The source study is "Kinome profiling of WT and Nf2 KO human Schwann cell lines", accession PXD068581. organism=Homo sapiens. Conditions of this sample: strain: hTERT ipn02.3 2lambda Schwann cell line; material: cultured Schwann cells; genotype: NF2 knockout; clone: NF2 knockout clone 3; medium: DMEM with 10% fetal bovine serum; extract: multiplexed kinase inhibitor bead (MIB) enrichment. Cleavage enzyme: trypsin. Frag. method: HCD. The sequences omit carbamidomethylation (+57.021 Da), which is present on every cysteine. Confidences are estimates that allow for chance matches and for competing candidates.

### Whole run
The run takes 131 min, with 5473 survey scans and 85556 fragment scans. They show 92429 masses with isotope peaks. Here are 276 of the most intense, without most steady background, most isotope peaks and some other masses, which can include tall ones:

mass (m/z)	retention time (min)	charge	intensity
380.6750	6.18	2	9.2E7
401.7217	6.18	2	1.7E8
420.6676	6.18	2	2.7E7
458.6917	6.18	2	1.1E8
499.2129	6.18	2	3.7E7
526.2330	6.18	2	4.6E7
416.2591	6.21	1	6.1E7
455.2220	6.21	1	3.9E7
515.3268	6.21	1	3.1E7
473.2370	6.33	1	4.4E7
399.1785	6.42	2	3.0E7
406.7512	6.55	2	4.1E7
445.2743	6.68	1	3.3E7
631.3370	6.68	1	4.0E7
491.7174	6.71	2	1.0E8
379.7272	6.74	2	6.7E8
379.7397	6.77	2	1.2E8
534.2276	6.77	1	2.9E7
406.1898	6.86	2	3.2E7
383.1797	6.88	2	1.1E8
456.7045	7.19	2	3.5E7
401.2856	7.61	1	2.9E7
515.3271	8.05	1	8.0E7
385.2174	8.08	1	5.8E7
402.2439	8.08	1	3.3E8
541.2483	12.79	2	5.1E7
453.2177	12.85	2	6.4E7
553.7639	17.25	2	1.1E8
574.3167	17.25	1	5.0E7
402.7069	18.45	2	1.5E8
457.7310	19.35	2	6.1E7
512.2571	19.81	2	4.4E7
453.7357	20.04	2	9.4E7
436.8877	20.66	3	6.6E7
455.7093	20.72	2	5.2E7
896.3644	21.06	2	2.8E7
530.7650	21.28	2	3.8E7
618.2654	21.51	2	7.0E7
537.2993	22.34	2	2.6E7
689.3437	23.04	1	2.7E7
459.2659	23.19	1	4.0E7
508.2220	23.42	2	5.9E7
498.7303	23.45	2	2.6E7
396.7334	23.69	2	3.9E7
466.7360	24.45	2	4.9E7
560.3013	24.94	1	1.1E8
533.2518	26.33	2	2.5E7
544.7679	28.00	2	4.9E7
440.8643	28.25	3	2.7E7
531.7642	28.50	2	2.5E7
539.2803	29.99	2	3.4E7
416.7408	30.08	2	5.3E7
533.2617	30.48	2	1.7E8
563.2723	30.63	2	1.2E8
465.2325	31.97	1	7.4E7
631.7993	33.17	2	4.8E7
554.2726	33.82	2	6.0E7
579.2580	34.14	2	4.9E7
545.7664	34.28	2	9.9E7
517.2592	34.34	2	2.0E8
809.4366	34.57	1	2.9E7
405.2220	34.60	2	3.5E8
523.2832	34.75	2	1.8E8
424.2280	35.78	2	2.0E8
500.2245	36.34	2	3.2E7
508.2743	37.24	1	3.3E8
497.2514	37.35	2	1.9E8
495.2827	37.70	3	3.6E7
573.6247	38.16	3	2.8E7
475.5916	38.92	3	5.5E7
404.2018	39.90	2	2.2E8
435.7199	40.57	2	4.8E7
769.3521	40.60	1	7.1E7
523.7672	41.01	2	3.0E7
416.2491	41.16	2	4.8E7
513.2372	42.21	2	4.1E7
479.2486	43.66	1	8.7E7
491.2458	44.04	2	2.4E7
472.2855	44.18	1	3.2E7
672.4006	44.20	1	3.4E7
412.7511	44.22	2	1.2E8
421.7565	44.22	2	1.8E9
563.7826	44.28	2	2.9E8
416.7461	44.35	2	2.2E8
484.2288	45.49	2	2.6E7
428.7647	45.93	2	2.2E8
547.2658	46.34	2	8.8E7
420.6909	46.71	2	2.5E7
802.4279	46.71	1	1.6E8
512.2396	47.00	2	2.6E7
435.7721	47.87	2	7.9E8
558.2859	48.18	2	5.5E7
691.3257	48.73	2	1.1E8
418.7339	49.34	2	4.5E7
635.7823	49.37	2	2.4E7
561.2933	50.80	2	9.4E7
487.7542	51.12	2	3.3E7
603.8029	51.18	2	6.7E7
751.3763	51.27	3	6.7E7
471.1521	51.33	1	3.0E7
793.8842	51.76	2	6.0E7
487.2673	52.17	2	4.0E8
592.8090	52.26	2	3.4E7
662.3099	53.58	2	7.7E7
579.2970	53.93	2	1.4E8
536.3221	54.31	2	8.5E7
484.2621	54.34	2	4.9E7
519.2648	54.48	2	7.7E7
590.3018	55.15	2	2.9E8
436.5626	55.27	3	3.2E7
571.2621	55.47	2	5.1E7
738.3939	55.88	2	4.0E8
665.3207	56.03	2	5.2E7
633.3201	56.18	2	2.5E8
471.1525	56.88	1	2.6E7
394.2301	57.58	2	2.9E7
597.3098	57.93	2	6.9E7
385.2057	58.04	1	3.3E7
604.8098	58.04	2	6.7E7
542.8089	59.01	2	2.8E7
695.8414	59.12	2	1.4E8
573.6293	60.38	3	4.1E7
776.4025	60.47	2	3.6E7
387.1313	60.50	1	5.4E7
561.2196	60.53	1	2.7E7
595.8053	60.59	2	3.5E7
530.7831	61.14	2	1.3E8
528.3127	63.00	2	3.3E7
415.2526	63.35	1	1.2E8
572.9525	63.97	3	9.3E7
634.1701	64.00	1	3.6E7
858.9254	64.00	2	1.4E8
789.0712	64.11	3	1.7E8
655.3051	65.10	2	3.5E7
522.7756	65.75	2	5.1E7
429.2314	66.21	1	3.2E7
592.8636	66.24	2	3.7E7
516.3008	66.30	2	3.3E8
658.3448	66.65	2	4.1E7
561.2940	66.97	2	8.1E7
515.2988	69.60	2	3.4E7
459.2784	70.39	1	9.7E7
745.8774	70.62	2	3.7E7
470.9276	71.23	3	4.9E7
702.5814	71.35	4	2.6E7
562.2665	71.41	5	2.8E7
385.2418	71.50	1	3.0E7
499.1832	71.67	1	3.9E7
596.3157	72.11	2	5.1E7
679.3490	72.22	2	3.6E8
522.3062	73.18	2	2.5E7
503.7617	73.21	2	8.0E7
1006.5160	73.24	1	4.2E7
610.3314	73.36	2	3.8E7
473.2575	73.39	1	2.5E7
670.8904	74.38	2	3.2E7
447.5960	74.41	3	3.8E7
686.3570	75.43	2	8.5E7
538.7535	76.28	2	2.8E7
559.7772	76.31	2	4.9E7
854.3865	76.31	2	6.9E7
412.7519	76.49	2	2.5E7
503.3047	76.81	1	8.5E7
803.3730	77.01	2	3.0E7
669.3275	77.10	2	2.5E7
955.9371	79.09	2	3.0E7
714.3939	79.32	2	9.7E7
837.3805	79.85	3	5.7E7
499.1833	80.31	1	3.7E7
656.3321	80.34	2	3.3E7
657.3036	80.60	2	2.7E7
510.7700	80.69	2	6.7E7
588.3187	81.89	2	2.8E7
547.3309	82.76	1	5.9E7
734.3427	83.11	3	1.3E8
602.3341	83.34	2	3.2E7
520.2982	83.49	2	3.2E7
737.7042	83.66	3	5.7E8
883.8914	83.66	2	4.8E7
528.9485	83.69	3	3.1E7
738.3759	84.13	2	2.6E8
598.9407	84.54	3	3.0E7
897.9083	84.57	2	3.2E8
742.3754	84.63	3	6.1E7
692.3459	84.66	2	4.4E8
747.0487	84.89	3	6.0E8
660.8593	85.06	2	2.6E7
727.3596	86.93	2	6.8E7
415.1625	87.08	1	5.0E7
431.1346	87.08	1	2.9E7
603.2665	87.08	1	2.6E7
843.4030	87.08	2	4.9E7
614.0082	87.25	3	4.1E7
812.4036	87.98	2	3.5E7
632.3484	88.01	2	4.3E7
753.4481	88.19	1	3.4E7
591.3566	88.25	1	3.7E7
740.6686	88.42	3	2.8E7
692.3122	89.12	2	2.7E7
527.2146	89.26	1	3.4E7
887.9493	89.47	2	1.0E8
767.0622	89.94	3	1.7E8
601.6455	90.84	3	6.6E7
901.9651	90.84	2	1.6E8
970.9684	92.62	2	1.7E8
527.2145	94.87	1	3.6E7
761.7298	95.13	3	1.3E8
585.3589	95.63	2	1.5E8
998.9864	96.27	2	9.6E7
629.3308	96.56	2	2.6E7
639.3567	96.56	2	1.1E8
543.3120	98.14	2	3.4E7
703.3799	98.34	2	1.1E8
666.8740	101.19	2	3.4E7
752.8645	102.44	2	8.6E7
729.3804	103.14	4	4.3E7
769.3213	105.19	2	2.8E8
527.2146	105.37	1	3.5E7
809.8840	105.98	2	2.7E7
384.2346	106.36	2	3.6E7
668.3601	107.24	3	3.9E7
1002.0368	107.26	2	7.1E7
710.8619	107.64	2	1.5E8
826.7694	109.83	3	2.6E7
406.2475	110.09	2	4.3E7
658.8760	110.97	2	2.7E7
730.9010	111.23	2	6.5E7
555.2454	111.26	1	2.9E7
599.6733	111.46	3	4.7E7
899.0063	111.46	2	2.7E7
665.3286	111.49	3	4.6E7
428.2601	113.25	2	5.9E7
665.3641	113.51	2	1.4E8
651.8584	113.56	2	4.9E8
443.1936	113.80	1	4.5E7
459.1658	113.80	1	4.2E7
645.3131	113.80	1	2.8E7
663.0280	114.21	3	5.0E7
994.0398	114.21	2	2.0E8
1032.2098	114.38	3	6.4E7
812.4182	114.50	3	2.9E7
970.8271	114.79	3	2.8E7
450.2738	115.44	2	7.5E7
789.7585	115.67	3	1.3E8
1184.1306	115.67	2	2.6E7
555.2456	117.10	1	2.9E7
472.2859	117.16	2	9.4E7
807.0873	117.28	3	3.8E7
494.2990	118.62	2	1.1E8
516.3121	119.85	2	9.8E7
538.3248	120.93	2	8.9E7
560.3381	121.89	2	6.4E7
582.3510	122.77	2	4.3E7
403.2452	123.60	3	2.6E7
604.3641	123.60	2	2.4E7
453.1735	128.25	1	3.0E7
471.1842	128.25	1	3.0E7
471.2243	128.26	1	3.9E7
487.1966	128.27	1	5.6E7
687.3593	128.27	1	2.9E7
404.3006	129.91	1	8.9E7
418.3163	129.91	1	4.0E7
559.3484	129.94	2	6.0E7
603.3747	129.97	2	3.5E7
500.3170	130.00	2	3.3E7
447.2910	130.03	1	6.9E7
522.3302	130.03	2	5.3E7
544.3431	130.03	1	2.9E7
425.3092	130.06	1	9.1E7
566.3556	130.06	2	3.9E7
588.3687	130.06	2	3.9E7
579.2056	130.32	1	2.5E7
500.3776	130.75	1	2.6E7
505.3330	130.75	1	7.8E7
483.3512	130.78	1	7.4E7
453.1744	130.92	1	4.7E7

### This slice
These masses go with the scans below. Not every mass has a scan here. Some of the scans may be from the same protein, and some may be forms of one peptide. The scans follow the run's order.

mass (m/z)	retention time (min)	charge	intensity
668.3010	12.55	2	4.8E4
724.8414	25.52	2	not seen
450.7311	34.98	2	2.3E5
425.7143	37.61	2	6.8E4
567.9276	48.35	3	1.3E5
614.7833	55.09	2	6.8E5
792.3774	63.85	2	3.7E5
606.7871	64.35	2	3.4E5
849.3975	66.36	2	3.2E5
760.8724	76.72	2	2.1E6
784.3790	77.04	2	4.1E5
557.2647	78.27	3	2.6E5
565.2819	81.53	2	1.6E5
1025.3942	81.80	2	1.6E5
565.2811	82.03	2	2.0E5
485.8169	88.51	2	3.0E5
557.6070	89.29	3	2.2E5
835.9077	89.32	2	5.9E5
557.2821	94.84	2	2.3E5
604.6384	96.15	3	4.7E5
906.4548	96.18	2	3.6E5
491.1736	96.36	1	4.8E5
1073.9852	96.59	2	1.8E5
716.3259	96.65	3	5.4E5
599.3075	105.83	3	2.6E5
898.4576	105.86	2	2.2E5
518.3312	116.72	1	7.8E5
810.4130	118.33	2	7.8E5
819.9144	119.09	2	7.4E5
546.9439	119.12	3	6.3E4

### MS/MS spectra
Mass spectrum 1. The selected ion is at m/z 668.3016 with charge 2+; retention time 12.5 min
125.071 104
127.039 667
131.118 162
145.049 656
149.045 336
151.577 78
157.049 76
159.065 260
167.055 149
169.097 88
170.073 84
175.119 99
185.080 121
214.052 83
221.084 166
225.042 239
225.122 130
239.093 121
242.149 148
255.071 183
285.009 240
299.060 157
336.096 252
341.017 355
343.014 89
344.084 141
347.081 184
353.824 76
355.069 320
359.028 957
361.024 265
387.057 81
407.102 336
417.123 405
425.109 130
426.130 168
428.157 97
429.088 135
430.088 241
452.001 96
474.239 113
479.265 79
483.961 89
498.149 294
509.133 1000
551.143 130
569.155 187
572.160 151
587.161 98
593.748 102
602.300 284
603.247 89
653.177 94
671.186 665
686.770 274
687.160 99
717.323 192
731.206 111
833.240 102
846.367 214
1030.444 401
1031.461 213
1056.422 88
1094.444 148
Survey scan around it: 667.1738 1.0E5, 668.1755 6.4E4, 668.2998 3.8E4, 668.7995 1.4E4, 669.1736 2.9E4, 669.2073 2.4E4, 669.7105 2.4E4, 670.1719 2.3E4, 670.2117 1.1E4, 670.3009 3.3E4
Annotation: 175.119: y1 +R; 474.239: y4 +GNQ; 602.300: y5 +Q; 717.323: y6 +D; 846.367: y7 +E; 1094.444: y9 +TM[Oxidation]; 242.149: b2 +LQ; 1030.444: y9-CH4SO; 603.247: y10-NH3(2+); 225.122: b2-NH3
Hits:
#1 LQTM[Oxidation]EDQGNQR - fairly high, 90%
Protein: Importin-5 (IPO5, O00410)

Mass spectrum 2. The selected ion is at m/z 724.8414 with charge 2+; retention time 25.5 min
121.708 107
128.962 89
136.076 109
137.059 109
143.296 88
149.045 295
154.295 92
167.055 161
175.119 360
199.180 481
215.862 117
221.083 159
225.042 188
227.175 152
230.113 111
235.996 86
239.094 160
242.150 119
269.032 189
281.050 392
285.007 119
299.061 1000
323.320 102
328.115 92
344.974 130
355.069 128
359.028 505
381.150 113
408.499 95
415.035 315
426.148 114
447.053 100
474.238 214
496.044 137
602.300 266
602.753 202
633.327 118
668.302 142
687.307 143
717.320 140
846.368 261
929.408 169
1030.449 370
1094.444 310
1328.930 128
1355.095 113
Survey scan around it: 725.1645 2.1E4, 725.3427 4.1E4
Relative to scan 1, this peptide measures about 113.08 Da heavier. The peaks in common include that scan's y1, y4, y5, y6, y7 and y9.
Annotation: 175.119: y1 +R; 474.238: y4 +GNQ; 602.300: y5 +Q; 717.320: y6 +D; 846.368: y7 +E; 1094.444: y9 +TM[Oxidation]; 668.302: y11(2+) +LQ; 227.175: b2 +LL; 929.408: y8-CH4SO; 1030.449: y9-CH4SO; 602.753: y10-H2O(2+); 199.180: a2
Hits:
#1 LLQTM[Oxidation]EDQGNQR - high, 99%
Protein: Importin-5 (IPO5, O00410)

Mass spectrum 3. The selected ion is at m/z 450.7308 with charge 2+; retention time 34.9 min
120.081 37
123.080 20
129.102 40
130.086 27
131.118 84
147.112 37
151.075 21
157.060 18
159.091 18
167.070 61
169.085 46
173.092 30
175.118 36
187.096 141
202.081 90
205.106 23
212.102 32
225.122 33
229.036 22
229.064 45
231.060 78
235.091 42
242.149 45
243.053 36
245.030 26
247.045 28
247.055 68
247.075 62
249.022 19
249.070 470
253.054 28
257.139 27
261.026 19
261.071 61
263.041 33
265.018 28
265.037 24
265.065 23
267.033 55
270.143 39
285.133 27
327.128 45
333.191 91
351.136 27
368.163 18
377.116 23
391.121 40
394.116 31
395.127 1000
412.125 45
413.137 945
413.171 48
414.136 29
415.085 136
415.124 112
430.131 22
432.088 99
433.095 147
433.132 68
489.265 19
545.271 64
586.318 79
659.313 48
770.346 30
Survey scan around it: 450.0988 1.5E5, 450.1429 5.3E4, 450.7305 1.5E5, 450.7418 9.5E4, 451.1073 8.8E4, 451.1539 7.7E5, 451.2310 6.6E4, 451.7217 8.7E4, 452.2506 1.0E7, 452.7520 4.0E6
Annotation: 147.112: y1 +K; 333.191: y2 +W; 545.271: y4 +PD; 659.313: y5 +N; 242.149: b2 +LQ; 129.102: y1-H2O; 130.086: y1-NH3; 770.346: y6-NH3; 225.122: b2-NH3; 159.091: W immonium
Hits:
#1 LQNPDWK - low, 45%
#2 something unlisted - low, 55%
Protein: Importin-5 (IPO5, O00410), if the peptide is right

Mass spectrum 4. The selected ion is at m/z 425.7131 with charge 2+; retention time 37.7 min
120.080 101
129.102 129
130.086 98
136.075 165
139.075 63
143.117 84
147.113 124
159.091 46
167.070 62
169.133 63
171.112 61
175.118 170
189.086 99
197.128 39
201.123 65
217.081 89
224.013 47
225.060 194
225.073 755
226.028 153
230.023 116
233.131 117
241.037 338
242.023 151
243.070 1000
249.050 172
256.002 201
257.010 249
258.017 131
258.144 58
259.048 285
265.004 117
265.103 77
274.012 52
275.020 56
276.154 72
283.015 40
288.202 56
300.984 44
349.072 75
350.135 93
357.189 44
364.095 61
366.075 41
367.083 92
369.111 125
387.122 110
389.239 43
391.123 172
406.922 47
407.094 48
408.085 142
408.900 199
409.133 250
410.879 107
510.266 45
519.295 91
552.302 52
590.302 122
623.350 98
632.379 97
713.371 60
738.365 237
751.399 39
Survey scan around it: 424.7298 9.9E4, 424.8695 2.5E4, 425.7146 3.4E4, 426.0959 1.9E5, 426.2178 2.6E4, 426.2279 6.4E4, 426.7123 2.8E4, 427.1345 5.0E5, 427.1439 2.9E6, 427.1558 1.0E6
Annotation: 175.118: y1 +R; 590.302: y5; 197.128: b2-CH4SO; 233.131: a2; 159.091: W immonium
Hits:
#1 M[Oxidation]ISAWAR - very low, 25%
#2 something unlisted - medium, 75%
Protein: Importin-5 (IPO5, O00410), if the peptide is right

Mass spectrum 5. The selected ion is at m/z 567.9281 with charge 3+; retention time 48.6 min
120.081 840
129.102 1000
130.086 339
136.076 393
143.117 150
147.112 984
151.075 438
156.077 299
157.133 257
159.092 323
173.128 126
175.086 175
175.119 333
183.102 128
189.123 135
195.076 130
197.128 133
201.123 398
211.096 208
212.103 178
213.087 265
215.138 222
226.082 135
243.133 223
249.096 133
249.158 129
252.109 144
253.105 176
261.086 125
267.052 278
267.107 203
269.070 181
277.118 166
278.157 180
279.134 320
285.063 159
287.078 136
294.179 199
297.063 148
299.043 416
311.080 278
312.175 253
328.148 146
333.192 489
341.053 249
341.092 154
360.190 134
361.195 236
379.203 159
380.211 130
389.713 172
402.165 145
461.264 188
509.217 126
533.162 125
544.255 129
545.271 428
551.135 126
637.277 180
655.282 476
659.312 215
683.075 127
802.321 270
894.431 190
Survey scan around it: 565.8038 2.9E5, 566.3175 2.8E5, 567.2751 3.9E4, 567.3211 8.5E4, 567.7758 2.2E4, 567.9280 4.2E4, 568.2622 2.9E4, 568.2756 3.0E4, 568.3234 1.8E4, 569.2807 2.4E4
Annotation: 147.112: y1 +K; 333.192: y2 +W; 545.271: y4 +PD; 659.312: y5 +N; 267.107: b2 +EH; 655.282: b5 +IM[Oxidation]Q; 328.148: b5(2+); 802.321: b6 +M[Oxidation]; 129.102: y1-H2O; 130.086: y1-NH3; 249.096: b2-H2O; 509.217: b4-H2O; 637.277: b5-H2O; 159.092: W immonium
Hits:
#1 EHIM[Oxidation]QM[Oxidation]LQNPDWK - high, 99%
Protein: Importin-5 (IPO5, O00410)

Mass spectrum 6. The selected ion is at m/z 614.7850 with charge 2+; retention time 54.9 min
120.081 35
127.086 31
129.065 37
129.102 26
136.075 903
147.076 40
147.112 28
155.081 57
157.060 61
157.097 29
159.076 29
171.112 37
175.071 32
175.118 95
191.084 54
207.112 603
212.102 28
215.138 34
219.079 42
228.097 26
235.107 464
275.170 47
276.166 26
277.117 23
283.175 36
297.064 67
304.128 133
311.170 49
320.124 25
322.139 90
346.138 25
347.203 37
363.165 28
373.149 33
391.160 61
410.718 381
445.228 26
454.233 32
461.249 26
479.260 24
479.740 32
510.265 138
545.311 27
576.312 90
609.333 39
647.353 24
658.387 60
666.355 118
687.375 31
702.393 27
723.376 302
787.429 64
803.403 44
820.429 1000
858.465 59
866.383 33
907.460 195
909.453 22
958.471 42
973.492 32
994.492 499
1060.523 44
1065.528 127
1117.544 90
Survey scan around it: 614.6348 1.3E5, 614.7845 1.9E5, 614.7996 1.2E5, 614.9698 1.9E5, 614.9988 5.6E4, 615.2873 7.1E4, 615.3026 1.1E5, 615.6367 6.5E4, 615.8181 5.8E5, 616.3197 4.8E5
Annotation: 147.112: y1 +K; 275.170: y2 +Q; 479.260: y4 +GF; 576.312: y5 +P; 647.353: y6 +A; 219.079: b2 +M[Oxidation]A; 320.124: b3 +T; 129.102: y1-H2O; 461.249: y4-H2O; 155.081: b2-CH4SO; 191.084: a2; 120.081: F immonium
Hits:
#1 M[Oxidation]ATDFAPGFQK - medium, 80%
#2 something unlisted - very low, 20%
Protein: Importin-5 (IPO5, O00410), if the peptide is right

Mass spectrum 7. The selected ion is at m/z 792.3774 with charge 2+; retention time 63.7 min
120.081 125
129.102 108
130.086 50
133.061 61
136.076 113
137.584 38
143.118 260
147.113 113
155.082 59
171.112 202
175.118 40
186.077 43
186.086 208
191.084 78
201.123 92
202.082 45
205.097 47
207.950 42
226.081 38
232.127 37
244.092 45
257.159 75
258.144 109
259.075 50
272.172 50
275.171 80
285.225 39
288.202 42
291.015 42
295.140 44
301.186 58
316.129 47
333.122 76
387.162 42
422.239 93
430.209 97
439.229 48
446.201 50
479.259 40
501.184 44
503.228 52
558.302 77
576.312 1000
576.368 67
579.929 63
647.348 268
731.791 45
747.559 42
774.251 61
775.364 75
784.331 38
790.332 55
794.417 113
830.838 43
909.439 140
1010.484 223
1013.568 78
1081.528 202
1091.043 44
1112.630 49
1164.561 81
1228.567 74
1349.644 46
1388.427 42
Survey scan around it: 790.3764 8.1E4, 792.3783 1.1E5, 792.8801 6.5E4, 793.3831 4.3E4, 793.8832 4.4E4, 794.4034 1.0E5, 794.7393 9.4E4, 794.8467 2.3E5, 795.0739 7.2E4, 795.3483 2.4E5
Annotation: 147.113: y1 +K; 275.171: y2 +Q; 422.239: y3 +F; 479.259: y4 +G; 576.312: y5 +P; 647.348: y6 +A; 794.417: y7 +F; 909.439: y8 +D; 1010.484: y9 +T; 1081.528: y10 +A; 1228.567: y11 +M[Oxidation]; 171.112: b2 +AV; 503.228: b5 +GQM[Oxidation]; 790.332: b8 +ATD; 129.102: y1-H2O; 130.086: y1-NH3; 257.159: y2-H2O; 258.144: y2-NH3; 1164.561: y11-CH4SO; 1349.644: y13-CH4SO; 439.229: b5-CH4SO; 143.118: a2; 155.082: int PG; 186.086: int GQ; 205.097: int GF; 333.122: int GQM[Oxidation]; 430.209: int PGFQ; 120.081: F immonium
Hits:
#1 AVGQM[Oxidation]ATDFAPGFQK - high, 99%
Protein: Importin-5 (IPO5, O00410)

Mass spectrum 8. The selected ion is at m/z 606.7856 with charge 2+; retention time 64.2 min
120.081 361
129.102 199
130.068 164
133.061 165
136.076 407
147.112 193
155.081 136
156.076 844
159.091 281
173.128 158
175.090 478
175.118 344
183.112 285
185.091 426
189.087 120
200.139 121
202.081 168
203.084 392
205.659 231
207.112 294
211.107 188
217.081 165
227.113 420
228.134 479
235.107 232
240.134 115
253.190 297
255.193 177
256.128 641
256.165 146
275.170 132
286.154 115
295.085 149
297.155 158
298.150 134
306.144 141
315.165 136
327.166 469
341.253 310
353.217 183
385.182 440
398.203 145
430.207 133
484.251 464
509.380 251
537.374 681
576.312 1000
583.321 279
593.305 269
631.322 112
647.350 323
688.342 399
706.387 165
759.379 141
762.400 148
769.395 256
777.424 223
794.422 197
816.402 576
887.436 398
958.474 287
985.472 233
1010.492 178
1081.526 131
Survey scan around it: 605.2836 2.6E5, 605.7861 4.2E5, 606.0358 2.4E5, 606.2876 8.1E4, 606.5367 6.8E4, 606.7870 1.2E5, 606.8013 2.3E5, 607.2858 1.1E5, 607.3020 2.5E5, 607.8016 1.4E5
Against scan 7, the neutral mass is about 371.18 Da lighter. Recurring here: that scan's y1, y2, y5, y6, y7, y9 and y10.
Annotation: 147.112: y1 +K; 275.170: y2 +Q; 576.312: y5 +PGF; 647.350: y6 +A; 794.422: y7 +F; 1010.492: y9 +TD; 1081.526: y10 +A; 203.084: b2 +MA; 129.102: y1-H2O; 175.090: a2; 120.081: F immonium
Hits:
#1 MATDFAPGFQK - high, 99%
Protein: Importin-5 (IPO5, O00410)

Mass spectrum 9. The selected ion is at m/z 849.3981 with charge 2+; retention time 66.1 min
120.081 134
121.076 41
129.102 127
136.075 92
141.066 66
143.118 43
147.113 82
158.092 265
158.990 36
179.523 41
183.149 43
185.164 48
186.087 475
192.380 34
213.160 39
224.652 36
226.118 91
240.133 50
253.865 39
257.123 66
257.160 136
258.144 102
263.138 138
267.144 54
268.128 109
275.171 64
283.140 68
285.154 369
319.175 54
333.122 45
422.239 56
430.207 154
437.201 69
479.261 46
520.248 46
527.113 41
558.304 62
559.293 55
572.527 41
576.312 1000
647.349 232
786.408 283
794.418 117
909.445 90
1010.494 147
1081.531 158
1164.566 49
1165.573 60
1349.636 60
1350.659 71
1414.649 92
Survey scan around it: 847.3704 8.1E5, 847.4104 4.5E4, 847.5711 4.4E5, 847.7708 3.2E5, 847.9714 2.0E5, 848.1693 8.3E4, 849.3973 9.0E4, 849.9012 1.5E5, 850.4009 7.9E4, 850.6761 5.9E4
Against scan 7, this peptide measures about 114.04 Da heavier. The peaks in common include scan 7's y3, y4, y5, y6, y7, y8, y9 and y10. Shifted by that mass: scan 7's b2 to 285.154 (b3 here).
Annotation: 147.113: y1 +K; 275.171: y2 +Q; 422.239: y3 +F; 479.261: y4 +G; 576.312: y5 +P; 647.349: y6 +A; 794.418: y7 +F; 909.445: y8 +D; 1010.494: y9 +T; 1081.531: y10 +A; 186.087: b2 +NA; 285.154: b3 +V; 129.102: y1-H2O; 258.144: y2-NH3; 1164.566: y11-CH4SO; 267.144: b3-H2O; 268.128: b3-NH3; 158.092: a2; 257.160: a3; 226.118: int APG; 333.122: int GQM[Oxidation]; 430.207: int PGFQ; 120.081: F immonium; 1165.573: y11-CH4SO iso1
Hits:
#1 NAVGQM[Oxidation]ATDFAPGFQK - high, 99%
Protein: Importin-5 (IPO5, O00410)

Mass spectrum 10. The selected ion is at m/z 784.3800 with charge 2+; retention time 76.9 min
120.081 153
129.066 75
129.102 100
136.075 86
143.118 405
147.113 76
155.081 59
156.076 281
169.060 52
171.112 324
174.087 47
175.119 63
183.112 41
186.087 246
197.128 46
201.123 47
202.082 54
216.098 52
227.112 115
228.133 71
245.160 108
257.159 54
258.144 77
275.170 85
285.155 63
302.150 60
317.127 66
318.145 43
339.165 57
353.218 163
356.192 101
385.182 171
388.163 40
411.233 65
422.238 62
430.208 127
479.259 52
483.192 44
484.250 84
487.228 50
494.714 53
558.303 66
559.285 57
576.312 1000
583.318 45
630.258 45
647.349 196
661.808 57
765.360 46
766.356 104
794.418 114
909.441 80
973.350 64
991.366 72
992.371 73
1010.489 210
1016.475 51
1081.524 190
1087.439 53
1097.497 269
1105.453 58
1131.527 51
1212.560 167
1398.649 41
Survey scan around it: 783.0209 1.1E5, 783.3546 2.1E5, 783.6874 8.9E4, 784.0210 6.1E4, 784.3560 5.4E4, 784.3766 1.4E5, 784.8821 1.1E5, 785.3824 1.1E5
Relative to scan 7, this peptide measures about 15.99 Da lighter. Shared peaks include scan 7's y3, y4, y5, y6, y7, y8, y9 and y10. Moved by the same mass: that scan's b5 to 487.228, y11 to 1212.560.
Annotation: 147.113: y1 +K; 275.170: y2 +Q; 422.238: y3 +F; 479.259: y4 +G; 576.312: y5 +P; 647.349: y6 +A; 794.418: y7 +F; 909.441: y8 +D; 1010.489: y9 +T; 1081.524: y10 +A; 1212.560: y11 +M; 171.112: b2 +AV; 228.133: b3 +G; 356.192: b4 +Q; 487.228: b5 +M; 129.102: y1-H2O; 257.159: y2-H2O; 258.144: y2-NH3; 559.285: y5-NH3; 661.808: y12-H2O(2+); 339.165: b4-NH3; 143.118: a2; 155.081: int PG; 186.087: int GQ; 285.155: int VGQ; 302.150: int PGF; 317.127: int GQM; 388.163: int GQMA; 430.208: int PGFQ; 120.081: F immonium
Hits:
#1 AVGQMATDFAPGFQK - high, 99%
Protein: Importin-5 (IPO5, O00410)

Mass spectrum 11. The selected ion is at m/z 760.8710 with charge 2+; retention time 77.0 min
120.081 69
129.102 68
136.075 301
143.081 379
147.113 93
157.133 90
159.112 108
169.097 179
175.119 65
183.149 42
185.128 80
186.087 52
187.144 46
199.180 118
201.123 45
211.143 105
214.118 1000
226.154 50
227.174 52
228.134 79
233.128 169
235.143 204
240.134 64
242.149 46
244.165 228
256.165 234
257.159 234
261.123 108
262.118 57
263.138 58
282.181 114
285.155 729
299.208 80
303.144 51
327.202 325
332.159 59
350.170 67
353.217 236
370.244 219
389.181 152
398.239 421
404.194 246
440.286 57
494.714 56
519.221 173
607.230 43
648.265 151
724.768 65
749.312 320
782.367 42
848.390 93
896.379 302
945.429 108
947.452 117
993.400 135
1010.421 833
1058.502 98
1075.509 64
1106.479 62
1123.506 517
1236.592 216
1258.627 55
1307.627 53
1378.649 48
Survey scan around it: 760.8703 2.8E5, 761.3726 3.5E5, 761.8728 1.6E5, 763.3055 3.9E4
Annotation: 147.113: y1 +K; 244.165: y2 +P; 404.194: y3 +C; 519.221: y4 +D; 648.265: y5 +E; 749.312: y6 +T; 896.379: y7 +F; 1010.421: y8 +N; 1123.506: y9 +I; 1236.592: y10 +L; 1307.627: y11 +A; 143.081: b2 +AA; 214.118: b3 +A; 285.155: b4 +A; 398.239: b5 +L; 129.102: y1-H2O; 226.154: y2-H2O; 993.400: y8-NH3; 1106.479: y9-NH3; 257.159: a4; 370.244: a5; 157.133: int AL-CO; 185.128: int AL; 199.180: int LI-CO; 227.174: int LI; 228.134: int IN; 256.165: int AAL; 262.118: int NF; 327.202: int AAAL; 120.081: F immonium
Hits:
#1 AAAALINFTEDCPK - high, 99%
Protein: Importin-5 (IPO5, O00410)

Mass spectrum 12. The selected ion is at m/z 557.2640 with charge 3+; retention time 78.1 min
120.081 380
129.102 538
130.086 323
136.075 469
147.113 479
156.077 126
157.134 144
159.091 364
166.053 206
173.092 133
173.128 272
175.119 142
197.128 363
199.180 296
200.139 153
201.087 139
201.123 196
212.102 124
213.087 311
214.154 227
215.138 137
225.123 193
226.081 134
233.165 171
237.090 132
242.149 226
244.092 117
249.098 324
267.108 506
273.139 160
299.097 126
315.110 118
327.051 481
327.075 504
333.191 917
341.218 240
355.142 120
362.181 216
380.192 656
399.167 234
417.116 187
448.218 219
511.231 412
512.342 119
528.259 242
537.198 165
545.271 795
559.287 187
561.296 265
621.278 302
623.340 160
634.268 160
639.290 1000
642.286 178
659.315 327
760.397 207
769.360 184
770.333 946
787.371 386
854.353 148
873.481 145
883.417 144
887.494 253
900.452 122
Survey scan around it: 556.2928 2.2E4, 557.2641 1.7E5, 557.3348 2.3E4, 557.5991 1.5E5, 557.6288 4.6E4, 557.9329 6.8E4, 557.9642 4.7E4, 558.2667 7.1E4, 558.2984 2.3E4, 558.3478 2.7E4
Relative to scan 5, the neutral mass is about 31.99 Da lighter. The peaks in common include scan 5's b2, y1, y2, y4 and y5. Shifted by that mass: that scan's b6 to 770.333.
Annotation: 147.113: y1 +K; 333.191: y2 +W; 448.218: y3 +D; 545.271: y4 +P; 273.139: y4(2+); 659.315: y5 +N; 787.371: y6 +Q; 900.452: y7 +L; 267.108: b2 +EH; 380.192: b3 +I; 511.231: b4 +M; 639.290: b5 +Q; 770.333: b6 +M; 883.417: b7 +L; 129.102: y1-H2O; 130.086: y1-NH3; 642.286: y5-NH3; 769.360: y6-H2O; 249.098: b2-H2O; 362.181: b3-H2O; 621.278: b5-H2O; 212.102: int NP; 213.087: int PD; 214.154: int LQ-CO; 242.149: int LQ; 399.167: int PDW; 159.091: W immonium
Hits:
#1 EHIMQMLQNPDWK - high, 99%
Protein: Importin-5 (IPO5, O00410)

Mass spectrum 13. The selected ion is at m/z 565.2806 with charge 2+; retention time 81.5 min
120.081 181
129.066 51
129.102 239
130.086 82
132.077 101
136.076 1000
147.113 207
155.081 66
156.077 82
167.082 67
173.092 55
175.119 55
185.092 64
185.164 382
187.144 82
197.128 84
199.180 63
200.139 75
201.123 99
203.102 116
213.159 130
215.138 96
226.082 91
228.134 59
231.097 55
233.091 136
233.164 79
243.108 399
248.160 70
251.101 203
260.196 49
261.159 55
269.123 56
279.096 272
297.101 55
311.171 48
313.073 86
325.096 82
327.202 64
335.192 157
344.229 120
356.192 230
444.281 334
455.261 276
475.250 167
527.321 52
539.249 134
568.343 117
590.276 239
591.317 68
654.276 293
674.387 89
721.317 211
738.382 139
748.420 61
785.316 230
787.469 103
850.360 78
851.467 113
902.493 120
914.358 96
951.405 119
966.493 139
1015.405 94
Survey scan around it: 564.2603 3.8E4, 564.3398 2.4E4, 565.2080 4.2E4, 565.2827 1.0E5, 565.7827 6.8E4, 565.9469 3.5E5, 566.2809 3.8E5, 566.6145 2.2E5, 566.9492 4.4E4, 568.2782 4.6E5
Annotation: 147.113: y1 +K; 260.196: y2 +L; 444.281: y4 +PS; 591.317: y5 +M[Oxidation]; 738.382: y6 +F; 851.467: y7 +L; 966.493: y8 +D; 279.096: b2 +YD; 539.249: b4 +LF; 129.102: y1-H2O; 130.086: y1-NH3; 674.387: y6-CH4SO; 787.469: y7-CH4SO; 902.493: y8-CH4SO; 251.101: a2; 120.081: F immonium; 136.076: Y immonium
Hits:
#1 YDLFM[Oxidation]PSLK - medium, 80%
#2 YDIFM[Oxidation]PSLK - very low, 20%
The I/L forms fit the peaks equally well.
Protein: Importin-5 (IPO5, O00410) (or a close relative)

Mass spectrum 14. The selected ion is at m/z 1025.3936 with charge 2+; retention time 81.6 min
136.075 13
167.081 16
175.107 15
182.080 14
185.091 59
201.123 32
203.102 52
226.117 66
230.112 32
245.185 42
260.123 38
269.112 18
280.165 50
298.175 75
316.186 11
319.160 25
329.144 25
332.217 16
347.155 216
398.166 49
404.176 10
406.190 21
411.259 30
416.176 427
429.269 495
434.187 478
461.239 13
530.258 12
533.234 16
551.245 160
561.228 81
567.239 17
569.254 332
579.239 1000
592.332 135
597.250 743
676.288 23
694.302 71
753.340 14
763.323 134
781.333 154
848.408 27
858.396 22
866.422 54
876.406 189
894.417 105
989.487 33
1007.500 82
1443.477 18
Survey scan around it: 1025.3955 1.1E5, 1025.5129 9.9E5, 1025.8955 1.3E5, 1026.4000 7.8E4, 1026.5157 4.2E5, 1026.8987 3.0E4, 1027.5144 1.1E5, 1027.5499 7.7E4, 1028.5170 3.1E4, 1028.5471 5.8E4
Annotation: 182.080: y1 +Y; 269.112: y2 +S; 230.112: b2 +TQ; 1443.477: b12; 136.075: Y immonium
Hits:
#1 TQTDFNDM[Oxidation]EDDDPQISY - low, 55%
#2 something unlisted - low, 45%
Protein: Importin-5 (IPO5, O00410), if the peptide is right

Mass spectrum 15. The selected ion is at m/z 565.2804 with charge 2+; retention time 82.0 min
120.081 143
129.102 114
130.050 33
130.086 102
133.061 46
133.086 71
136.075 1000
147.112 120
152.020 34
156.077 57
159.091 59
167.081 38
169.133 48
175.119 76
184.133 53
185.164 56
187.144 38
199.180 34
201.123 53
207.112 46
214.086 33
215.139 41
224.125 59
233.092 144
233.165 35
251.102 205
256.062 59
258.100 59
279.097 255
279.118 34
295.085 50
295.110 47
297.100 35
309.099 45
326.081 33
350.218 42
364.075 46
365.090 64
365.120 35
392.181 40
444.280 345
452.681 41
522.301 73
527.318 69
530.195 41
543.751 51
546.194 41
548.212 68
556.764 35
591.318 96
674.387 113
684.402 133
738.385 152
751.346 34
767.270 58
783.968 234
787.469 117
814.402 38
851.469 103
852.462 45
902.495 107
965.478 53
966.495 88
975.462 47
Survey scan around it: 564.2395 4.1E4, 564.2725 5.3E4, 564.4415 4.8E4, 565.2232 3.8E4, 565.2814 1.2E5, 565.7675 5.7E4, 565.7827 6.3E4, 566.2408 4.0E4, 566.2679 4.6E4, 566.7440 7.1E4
Annotation: 147.112: y1 +K; 444.280: y4 +PSL; 591.318: y5 +M[Oxidation]; 738.385: y6 +F; 851.469: y7 +L; 966.495: y8 +D; 279.097: b2 +YD; 392.181: b3 +L; 129.102: y1-H2O; 130.086: y1-NH3; 527.318: y5-CH4SO; 674.387: y6-CH4SO; 787.469: y7-CH4SO; 902.495: y8-CH4SO; 251.102: a2; 556.764: p-NH3(2+); 201.123: int SL; 295.110: int FM[Oxidation]; 120.081: F immonium; 136.075: Y immonium
Hits:
#1 YDLFM[Oxidation]PSLK - medium, 80%
#2 YDIFM[Oxidation]PSLK - very low, 20%
The I/L forms fit the peaks equally well.
Protein: Importin-5 (IPO5, O00410) (or a close relative)

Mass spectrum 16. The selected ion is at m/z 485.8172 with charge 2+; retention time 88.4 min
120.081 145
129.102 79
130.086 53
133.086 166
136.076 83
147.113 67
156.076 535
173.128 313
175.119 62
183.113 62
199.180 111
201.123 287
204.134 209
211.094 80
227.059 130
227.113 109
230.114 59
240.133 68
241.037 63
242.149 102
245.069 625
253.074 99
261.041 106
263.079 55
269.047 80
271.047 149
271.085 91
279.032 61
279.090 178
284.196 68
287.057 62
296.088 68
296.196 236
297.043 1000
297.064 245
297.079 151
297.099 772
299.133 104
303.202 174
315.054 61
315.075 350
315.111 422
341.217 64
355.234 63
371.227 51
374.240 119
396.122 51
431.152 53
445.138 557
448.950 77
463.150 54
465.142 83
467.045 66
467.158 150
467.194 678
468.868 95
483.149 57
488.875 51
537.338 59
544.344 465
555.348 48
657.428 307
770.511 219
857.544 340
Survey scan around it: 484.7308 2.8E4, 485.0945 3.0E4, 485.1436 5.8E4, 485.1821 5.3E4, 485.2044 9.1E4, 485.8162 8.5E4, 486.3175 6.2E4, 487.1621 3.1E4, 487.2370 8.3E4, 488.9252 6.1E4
Annotation: 147.113: y1 +K; 204.134: y2 +G; 303.202: y3 +V; 374.240: y4 +A; 544.344: y6 +GL; 657.428: y7 +I; 770.511: y8 +L; 857.544: y9 +S; 201.123: b2 +IS; 129.102: y1-H2O; 130.086: y1-NH3; 183.113: b2-H2O; 296.196: b3-H2O; 173.128: a2; 242.149: int GLA; 284.196: int LIG; 341.217: int GLAV; 355.234: int IGLA; 371.227: int SLIG
Hits:
#1 ISLIGLAVGK - high, 99%
Protein: Importin-5 (IPO5, O00410)

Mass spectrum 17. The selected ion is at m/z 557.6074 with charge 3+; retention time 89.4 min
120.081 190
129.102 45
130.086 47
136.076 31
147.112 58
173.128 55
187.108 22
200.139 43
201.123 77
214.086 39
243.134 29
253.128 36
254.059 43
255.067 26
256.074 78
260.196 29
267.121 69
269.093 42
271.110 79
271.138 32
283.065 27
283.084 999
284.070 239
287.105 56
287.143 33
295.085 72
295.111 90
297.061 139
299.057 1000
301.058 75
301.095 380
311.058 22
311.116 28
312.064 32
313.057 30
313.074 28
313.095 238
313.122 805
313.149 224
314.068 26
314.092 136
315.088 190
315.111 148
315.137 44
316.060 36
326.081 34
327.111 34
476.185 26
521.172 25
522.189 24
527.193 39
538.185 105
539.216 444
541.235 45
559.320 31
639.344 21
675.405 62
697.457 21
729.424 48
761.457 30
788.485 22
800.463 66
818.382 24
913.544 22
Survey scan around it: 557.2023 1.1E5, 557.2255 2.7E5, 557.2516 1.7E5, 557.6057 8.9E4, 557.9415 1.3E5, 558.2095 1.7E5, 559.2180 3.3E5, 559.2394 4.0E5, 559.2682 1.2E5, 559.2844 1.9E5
Annotation: 147.112: y1 +K; 260.196: y2 +L; 761.457: y6; 295.111: b2 +FM[Oxidation]; 129.102: y1-H2O; 130.086: y1-NH3; 697.457: y6-CH4SO; 521.172: b4-NH3; 267.121: a2; 120.081: F immonium
Hits:
#1 FM[Oxidation]QDASDVM[Oxidation]QLLLK - fairly high, 90%
Protein: Importin-5 (IPO5, O00410)
Another precursor seems to contribute: SLLAGLSLPSR [z=2] - 201.123: b2; 559.320: y5; 729.424: y7; 800.463: y8; 913.544: y9

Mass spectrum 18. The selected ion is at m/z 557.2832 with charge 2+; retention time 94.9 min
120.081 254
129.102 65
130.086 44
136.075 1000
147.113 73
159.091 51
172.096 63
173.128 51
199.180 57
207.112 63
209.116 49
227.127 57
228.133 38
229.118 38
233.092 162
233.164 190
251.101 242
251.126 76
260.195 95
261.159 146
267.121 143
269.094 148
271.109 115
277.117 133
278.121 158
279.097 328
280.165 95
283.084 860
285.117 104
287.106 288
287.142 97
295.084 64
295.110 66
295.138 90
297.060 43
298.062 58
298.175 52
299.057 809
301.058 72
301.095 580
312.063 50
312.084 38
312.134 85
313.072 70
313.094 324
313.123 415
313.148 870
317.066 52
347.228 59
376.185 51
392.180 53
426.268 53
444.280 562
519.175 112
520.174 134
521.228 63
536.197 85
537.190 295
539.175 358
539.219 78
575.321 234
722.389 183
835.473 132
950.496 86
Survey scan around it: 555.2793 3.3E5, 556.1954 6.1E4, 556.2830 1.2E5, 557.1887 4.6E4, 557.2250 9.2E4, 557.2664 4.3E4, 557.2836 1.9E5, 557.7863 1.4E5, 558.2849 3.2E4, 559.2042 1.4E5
Annotation: 147.113: y1 +K; 260.195: y2 +L; 347.228: y3 +S; 444.280: y4 +P; 575.321: y5 +M; 722.389: y6 +F; 835.473: y7 +L; 950.496: y8 +D; 279.097: b2 +YD; 392.180: b3 +L; 129.102: y1-H2O; 130.086: y1-NH3; 426.268: y4-H2O; 251.101: a2; 280.165: int PSL-H2O; 298.175: int PSL; 376.185: int DLF; 120.081: F immonium; 136.075: Y immonium
Hits:
#1 YDLFMPSLK - medium, 80%
#2 YDIFMPSLK - very low, 20%
The I/L forms fit the peaks equally well.
Protein: Importin-5 (IPO5, O00410) (or a close relative)

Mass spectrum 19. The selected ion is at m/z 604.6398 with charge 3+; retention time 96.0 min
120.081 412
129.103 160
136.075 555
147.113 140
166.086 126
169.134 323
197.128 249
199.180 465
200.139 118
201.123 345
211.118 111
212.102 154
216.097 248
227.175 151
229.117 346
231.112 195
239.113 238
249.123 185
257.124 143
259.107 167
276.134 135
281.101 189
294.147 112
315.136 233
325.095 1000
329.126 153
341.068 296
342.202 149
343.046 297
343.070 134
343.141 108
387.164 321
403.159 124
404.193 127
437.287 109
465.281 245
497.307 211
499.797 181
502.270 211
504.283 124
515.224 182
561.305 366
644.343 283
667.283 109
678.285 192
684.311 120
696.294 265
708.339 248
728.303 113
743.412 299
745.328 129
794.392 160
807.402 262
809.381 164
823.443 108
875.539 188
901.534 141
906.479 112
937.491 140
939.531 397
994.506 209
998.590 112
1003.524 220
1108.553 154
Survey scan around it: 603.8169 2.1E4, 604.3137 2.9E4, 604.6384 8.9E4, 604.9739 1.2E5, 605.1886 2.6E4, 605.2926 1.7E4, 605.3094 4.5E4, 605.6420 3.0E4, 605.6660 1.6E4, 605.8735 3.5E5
Annotation: 147.113: y1 +K; 294.147: y2 +M[Oxidation]; 504.283: y4 +PL; 561.305: y5 +G; 708.339: y6 +M[Oxidation]; 807.402: y7 +V; 906.479: y8 +V; 1003.524: y9 +P; 502.270: y9(2+); 696.294: b5; 809.381: b6 +L; 129.103: y1-H2O; 497.307: y5-CH4SO; 644.343: y6-CH4SO; 743.412: y7-CH4SO; 939.531: y9-CH4SO; 259.107: b2-H2O; 387.164: b3-H2O; 515.224: b4-H2O; 678.285: b5-H2O; 249.123: a2; 404.193: int FQQ; 120.081: F immonium; 136.075: Y immonium
Hits:
#1 EFQQYLPVVM[Oxidation]GPLM[Oxidation]K - high, 99%
Protein: Importin-5 (IPO5, O00410)

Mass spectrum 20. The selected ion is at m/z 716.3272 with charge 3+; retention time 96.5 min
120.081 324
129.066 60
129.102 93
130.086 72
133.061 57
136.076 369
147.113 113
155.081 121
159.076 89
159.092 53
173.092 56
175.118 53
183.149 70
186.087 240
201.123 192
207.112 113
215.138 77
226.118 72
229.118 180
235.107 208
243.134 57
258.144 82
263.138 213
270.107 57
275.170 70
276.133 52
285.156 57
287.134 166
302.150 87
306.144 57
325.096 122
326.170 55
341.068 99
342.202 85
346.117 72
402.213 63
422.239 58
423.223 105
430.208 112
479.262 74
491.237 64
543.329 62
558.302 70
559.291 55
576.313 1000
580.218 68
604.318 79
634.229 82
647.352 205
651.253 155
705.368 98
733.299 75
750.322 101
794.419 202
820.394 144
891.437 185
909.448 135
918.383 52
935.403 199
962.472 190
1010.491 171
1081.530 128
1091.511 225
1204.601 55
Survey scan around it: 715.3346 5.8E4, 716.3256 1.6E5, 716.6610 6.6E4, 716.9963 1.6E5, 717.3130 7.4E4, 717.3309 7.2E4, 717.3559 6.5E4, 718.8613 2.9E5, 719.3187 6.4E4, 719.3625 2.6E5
Relative to scan 10, this peptide measures about 579.21 Da heavier. Recurring here: that scan's y3, y4, y5, y6, y7, y8, y9 and y10. Shifted by that mass: scan 10's b2 to 750.322 (b7 here), b4 to 935.403 (b9 here).
Annotation: 147.113: y1 +K; 275.170: y2 +Q; 422.239: y3 +F; 479.262: y4 +G; 576.313: y5 +P; 647.352: y6 +A; 794.419: y7 +F; 909.448: y8 +D; 1010.491: y9 +T; 1081.530: y10 +A; 235.107: b2 +YA; 306.144: b3 +A; 580.218: b5 +CN; 651.253: b6 +A; 750.322: b7 +V; 935.403: b9 +GQ; 129.102: y1-H2O; 130.086: y1-NH3; 258.144: y2-NH3; 559.291: y5-NH3; 891.437: y8-H2O; 634.229: b6-NH3; 733.299: b7-NH3; 918.383: b9-NH3; 207.112: a2; 155.081: int PG; 173.092: int AT; 186.087: int NA; 226.118: int APG; 276.133: int FQ; 285.156: int NAV; 302.150: int PGF; 346.117: int ACN; 430.208: int PGFQ; 120.081: F immonium; 136.076: Y immonium
Hits:
#1 YAACNAVGQMATDFAPGFQK - high, 99%
Protein: Importin-5 (IPO5, O00410)
Another precursor seems to contribute: DLIEAADTIGQMR [z=2] - 175.118: y1; 229.118: b2; 342.202: b3; 491.237: y4; 705.368: y6; 820.394: y7; 962.472: y9; 1091.511: y10; 1204.601: y11

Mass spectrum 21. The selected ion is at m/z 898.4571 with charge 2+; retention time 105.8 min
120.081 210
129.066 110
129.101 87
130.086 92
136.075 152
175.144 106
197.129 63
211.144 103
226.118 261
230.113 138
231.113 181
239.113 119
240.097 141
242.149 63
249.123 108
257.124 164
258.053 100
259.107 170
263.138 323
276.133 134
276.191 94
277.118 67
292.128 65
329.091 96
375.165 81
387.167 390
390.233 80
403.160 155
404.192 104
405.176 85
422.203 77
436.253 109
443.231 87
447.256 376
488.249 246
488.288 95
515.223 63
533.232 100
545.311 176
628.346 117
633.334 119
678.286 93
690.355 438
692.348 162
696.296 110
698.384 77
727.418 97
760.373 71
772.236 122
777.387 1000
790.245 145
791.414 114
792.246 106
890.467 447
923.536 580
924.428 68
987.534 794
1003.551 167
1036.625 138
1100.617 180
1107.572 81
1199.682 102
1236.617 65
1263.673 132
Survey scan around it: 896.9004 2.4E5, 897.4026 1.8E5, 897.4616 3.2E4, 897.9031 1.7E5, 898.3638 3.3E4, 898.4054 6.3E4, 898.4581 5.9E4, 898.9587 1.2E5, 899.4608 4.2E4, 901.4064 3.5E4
Compared with scan 19, this peptide measures about 16.00 Da lighter. The peaks in common include scan 19's b5. Moved by the same mass: scan 19's y4 to 488.288, y5 to 545.311, y6 to 692.348, y7 to 791.414, y9 to 987.534.
Annotation: 488.288: y4; 545.311: y5 +G; 692.348: y6 +M[Oxidation]; 791.414: y7 +V; 987.534: y9 +PV; 1100.617: y10 +L; 1263.673: y11 +Y; 277.118: b2 +EF; 405.176: b3 +Q; 533.232: b4 +Q; 696.296: b5 +Y; 129.101: y1-H2O; 130.086: y1-NH3; 628.346: y6-CH4SO; 727.418: y7-CH4SO; 923.536: y9-CH4SO; 1036.625: y10-CH4SO; 1199.682: y11-CH4SO; 259.107: b2-H2O; 387.167: b3-H2O; 515.223: b4-H2O; 678.286: b5-H2O; 249.123: a2; 404.192: int FQQ; 443.231: int PVVM[Oxidation]; 120.081: F immonium; 136.075: Y immonium
Hits:
#1 EFQQYLPVVM[Oxidation]GPLMK - high, 99%
Protein: Importin-5 (IPO5, O00410)

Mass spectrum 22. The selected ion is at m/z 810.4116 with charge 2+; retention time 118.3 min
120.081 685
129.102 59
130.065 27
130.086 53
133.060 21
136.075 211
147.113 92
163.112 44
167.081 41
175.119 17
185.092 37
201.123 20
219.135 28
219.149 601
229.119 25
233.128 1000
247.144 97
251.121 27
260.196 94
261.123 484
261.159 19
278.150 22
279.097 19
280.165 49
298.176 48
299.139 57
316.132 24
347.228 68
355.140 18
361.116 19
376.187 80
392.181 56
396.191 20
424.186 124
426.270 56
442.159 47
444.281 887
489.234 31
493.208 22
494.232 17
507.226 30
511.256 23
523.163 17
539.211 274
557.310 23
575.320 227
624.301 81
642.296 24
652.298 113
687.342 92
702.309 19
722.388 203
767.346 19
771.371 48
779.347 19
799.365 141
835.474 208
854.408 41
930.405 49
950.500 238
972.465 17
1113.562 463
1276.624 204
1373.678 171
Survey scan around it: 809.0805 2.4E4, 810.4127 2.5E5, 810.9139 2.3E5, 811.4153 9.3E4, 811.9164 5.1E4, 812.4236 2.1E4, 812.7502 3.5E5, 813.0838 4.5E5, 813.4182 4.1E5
Annotation: 147.113: y1 +K; 260.196: y2 +L; 347.228: y3 +S; 444.281: y4 +P; 575.320: y5 +M; 722.388: y6 +F; 835.474: y7 +L; 950.500: y8 +D; 1113.562: y9 +Y; 1276.624: y10 +Y; 1373.678: y11 +P; 687.342: y11(2+); 247.144: b2 +FV; 129.102: y1-H2O; 130.086: y1-NH3; 426.270: y4-H2O; 557.310: y5-H2O; 219.149: a2; 167.081: int PS-H2O; 185.092: int PS; 201.123: int SL; 229.119: int DL; 233.128: int PY-CO; 261.123: int PY; 261.159: int LF; 279.097: int YD; 280.165: int PSL-H2O; 298.176: int PSL; 316.132: int MPS; 376.187: int DLF; 392.181: int YDL; 424.186: int PYY; 442.159: int YYD; 507.226: int DLFM; 539.211: int PYYD; 652.298: int PYYDL; 799.365: int PYYDLF; 120.081: F immonium; 136.075: Y immonium
Hits:
#1 FVPYYDLFMPSLK - low, 50%
#2 FVPYYDIFMPSLK - low, 50%
The I/L forms fit the peaks equally well.
Protein: Importin-5 (IPO5, O00410) (or a close relative)

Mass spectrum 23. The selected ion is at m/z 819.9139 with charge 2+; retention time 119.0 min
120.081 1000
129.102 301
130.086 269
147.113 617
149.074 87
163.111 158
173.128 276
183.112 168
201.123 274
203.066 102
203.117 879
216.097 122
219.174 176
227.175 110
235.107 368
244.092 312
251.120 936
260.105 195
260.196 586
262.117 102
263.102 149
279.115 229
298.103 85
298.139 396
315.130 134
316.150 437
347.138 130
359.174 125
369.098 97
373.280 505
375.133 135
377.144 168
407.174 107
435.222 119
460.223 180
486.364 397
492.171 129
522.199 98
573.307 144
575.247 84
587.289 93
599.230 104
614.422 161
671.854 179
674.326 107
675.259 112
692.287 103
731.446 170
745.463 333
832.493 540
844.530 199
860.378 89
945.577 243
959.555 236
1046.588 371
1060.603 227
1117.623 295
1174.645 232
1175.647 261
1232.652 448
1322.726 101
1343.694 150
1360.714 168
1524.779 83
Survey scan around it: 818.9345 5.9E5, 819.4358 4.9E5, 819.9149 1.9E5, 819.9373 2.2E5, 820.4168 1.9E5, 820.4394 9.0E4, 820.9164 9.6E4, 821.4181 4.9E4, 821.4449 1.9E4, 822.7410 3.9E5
Annotation: 147.113: y1 +K; 260.196: y2 +L; 373.280: y3 +L; 486.364: y4 +L; 614.422: y5 +Q; 745.463: y6 +M; 844.530: y7 +V; 959.555: y8 +D; 1046.588: y9 +S; 1117.623: y10 +A; 1232.652: y11 +D; 1360.714: y12 +Q; 279.115: b2 +FM; 407.174: b3 +Q; 522.199: b4 +D; 129.102: y1-H2O; 130.086: y1-NH3; 1343.694: y12-NH3; 671.854: y12-H2O(2+); 251.120: a2; 203.066: int SD; 216.097: int QD-CO; 227.175: int LL; 244.092: int QD; 260.105: int MQ; 315.130: int QDA; 359.174: int VMQ; 375.133: int MQD; 120.081: F immonium
Hits:
#1 FMQDASDVMQLLLK - high, 99%
Protein: Importin-5 (IPO5, O00410)

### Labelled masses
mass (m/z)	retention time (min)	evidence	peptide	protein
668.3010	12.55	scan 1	LQTM[Oxidation]EDQGNQR	IPO5
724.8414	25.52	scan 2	LLQTM[Oxidation]EDQGNQR	IPO5
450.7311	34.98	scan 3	LQNPDWK (only a guess)	IPO5, if the peptide is right
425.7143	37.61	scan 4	M[Oxidation]ISAWAR (only a guess)	IPO5, if the peptide is right
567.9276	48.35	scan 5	EHIM[Oxidation]QM[Oxidation]LQNPDWK	IPO5
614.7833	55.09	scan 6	M[Oxidation]ATDFAPGFQK (uncertain)	IPO5, if the peptide is right
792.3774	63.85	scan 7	AVGQM[Oxidation]ATDFAPGFQK	IPO5
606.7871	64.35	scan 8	MATDFAPGFQK	IPO5
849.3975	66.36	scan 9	NAVGQM[Oxidation]ATDFAPGFQK	IPO5
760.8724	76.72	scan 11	AAAALINFTEDCPK	IPO5
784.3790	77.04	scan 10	AVGQMATDFAPGFQK	IPO5
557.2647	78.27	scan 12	EHIMQMLQNPDWK	IPO5
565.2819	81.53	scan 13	YDLFM[Oxidation]PSLK (I or L uncertain)	IPO5 (or a close relative)
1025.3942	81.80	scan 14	TQTDFNDM[Oxidation]EDDDPQISY (uncertain)	IPO5, if the peptide is right
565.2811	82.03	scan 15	YDLFM[Oxidation]PSLK (I or L uncertain)	IPO5 (or a close relative)
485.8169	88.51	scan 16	ISLIGLAVGK	IPO5
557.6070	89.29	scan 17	FM[Oxidation]QDASDVM[Oxidation]QLLLK	IPO5
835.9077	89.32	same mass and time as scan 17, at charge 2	FM[Oxidation]QDASDVM[Oxidation]QLLLK	IPO5
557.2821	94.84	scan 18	YDLFMPSLK (I or L uncertain)	IPO5 (or a close relative)
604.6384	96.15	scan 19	EFQQYLPVVM[Oxidation]GPLM[Oxidation]K	IPO5
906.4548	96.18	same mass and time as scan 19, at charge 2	EFQQYLPVVM[Oxidation]GPLM[Oxidation]K	IPO5
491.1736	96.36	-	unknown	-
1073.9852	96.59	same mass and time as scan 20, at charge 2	YAACNAVGQMATDFAPGFQK	IPO5
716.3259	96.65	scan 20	YAACNAVGQMATDFAPGFQK	IPO5
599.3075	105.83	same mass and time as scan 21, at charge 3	EFQQYLPVVM[Oxidation]GPLMK	IPO5
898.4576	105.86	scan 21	EFQQYLPVVM[Oxidation]GPLMK	IPO5
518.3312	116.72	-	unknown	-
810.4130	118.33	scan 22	FVPYYDLFMPSLK (I or L uncertain)	IPO5 (or a close relative)
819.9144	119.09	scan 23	FMQDASDVMQLLLK	IPO5
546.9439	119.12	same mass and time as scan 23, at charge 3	FMQDASDVMQLLLK	IPO5

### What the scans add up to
- Scans 1, 2, 5, 7, 8, 9, 10, 11, 12, 13, 15, 16, 17, 18, 19, 20, 21, 22 and 23: 13 peptides of Importin-5 (IPO5, O00410). These scans cover residues 361-373, 417-436, 446-457, 462-475, 527-539, 561-570, 573-586 and 618-632 of its 1097 residues. 2 of the peptides could also come from a close relative. Scans 3, 4, 6 and 14 may belong here too.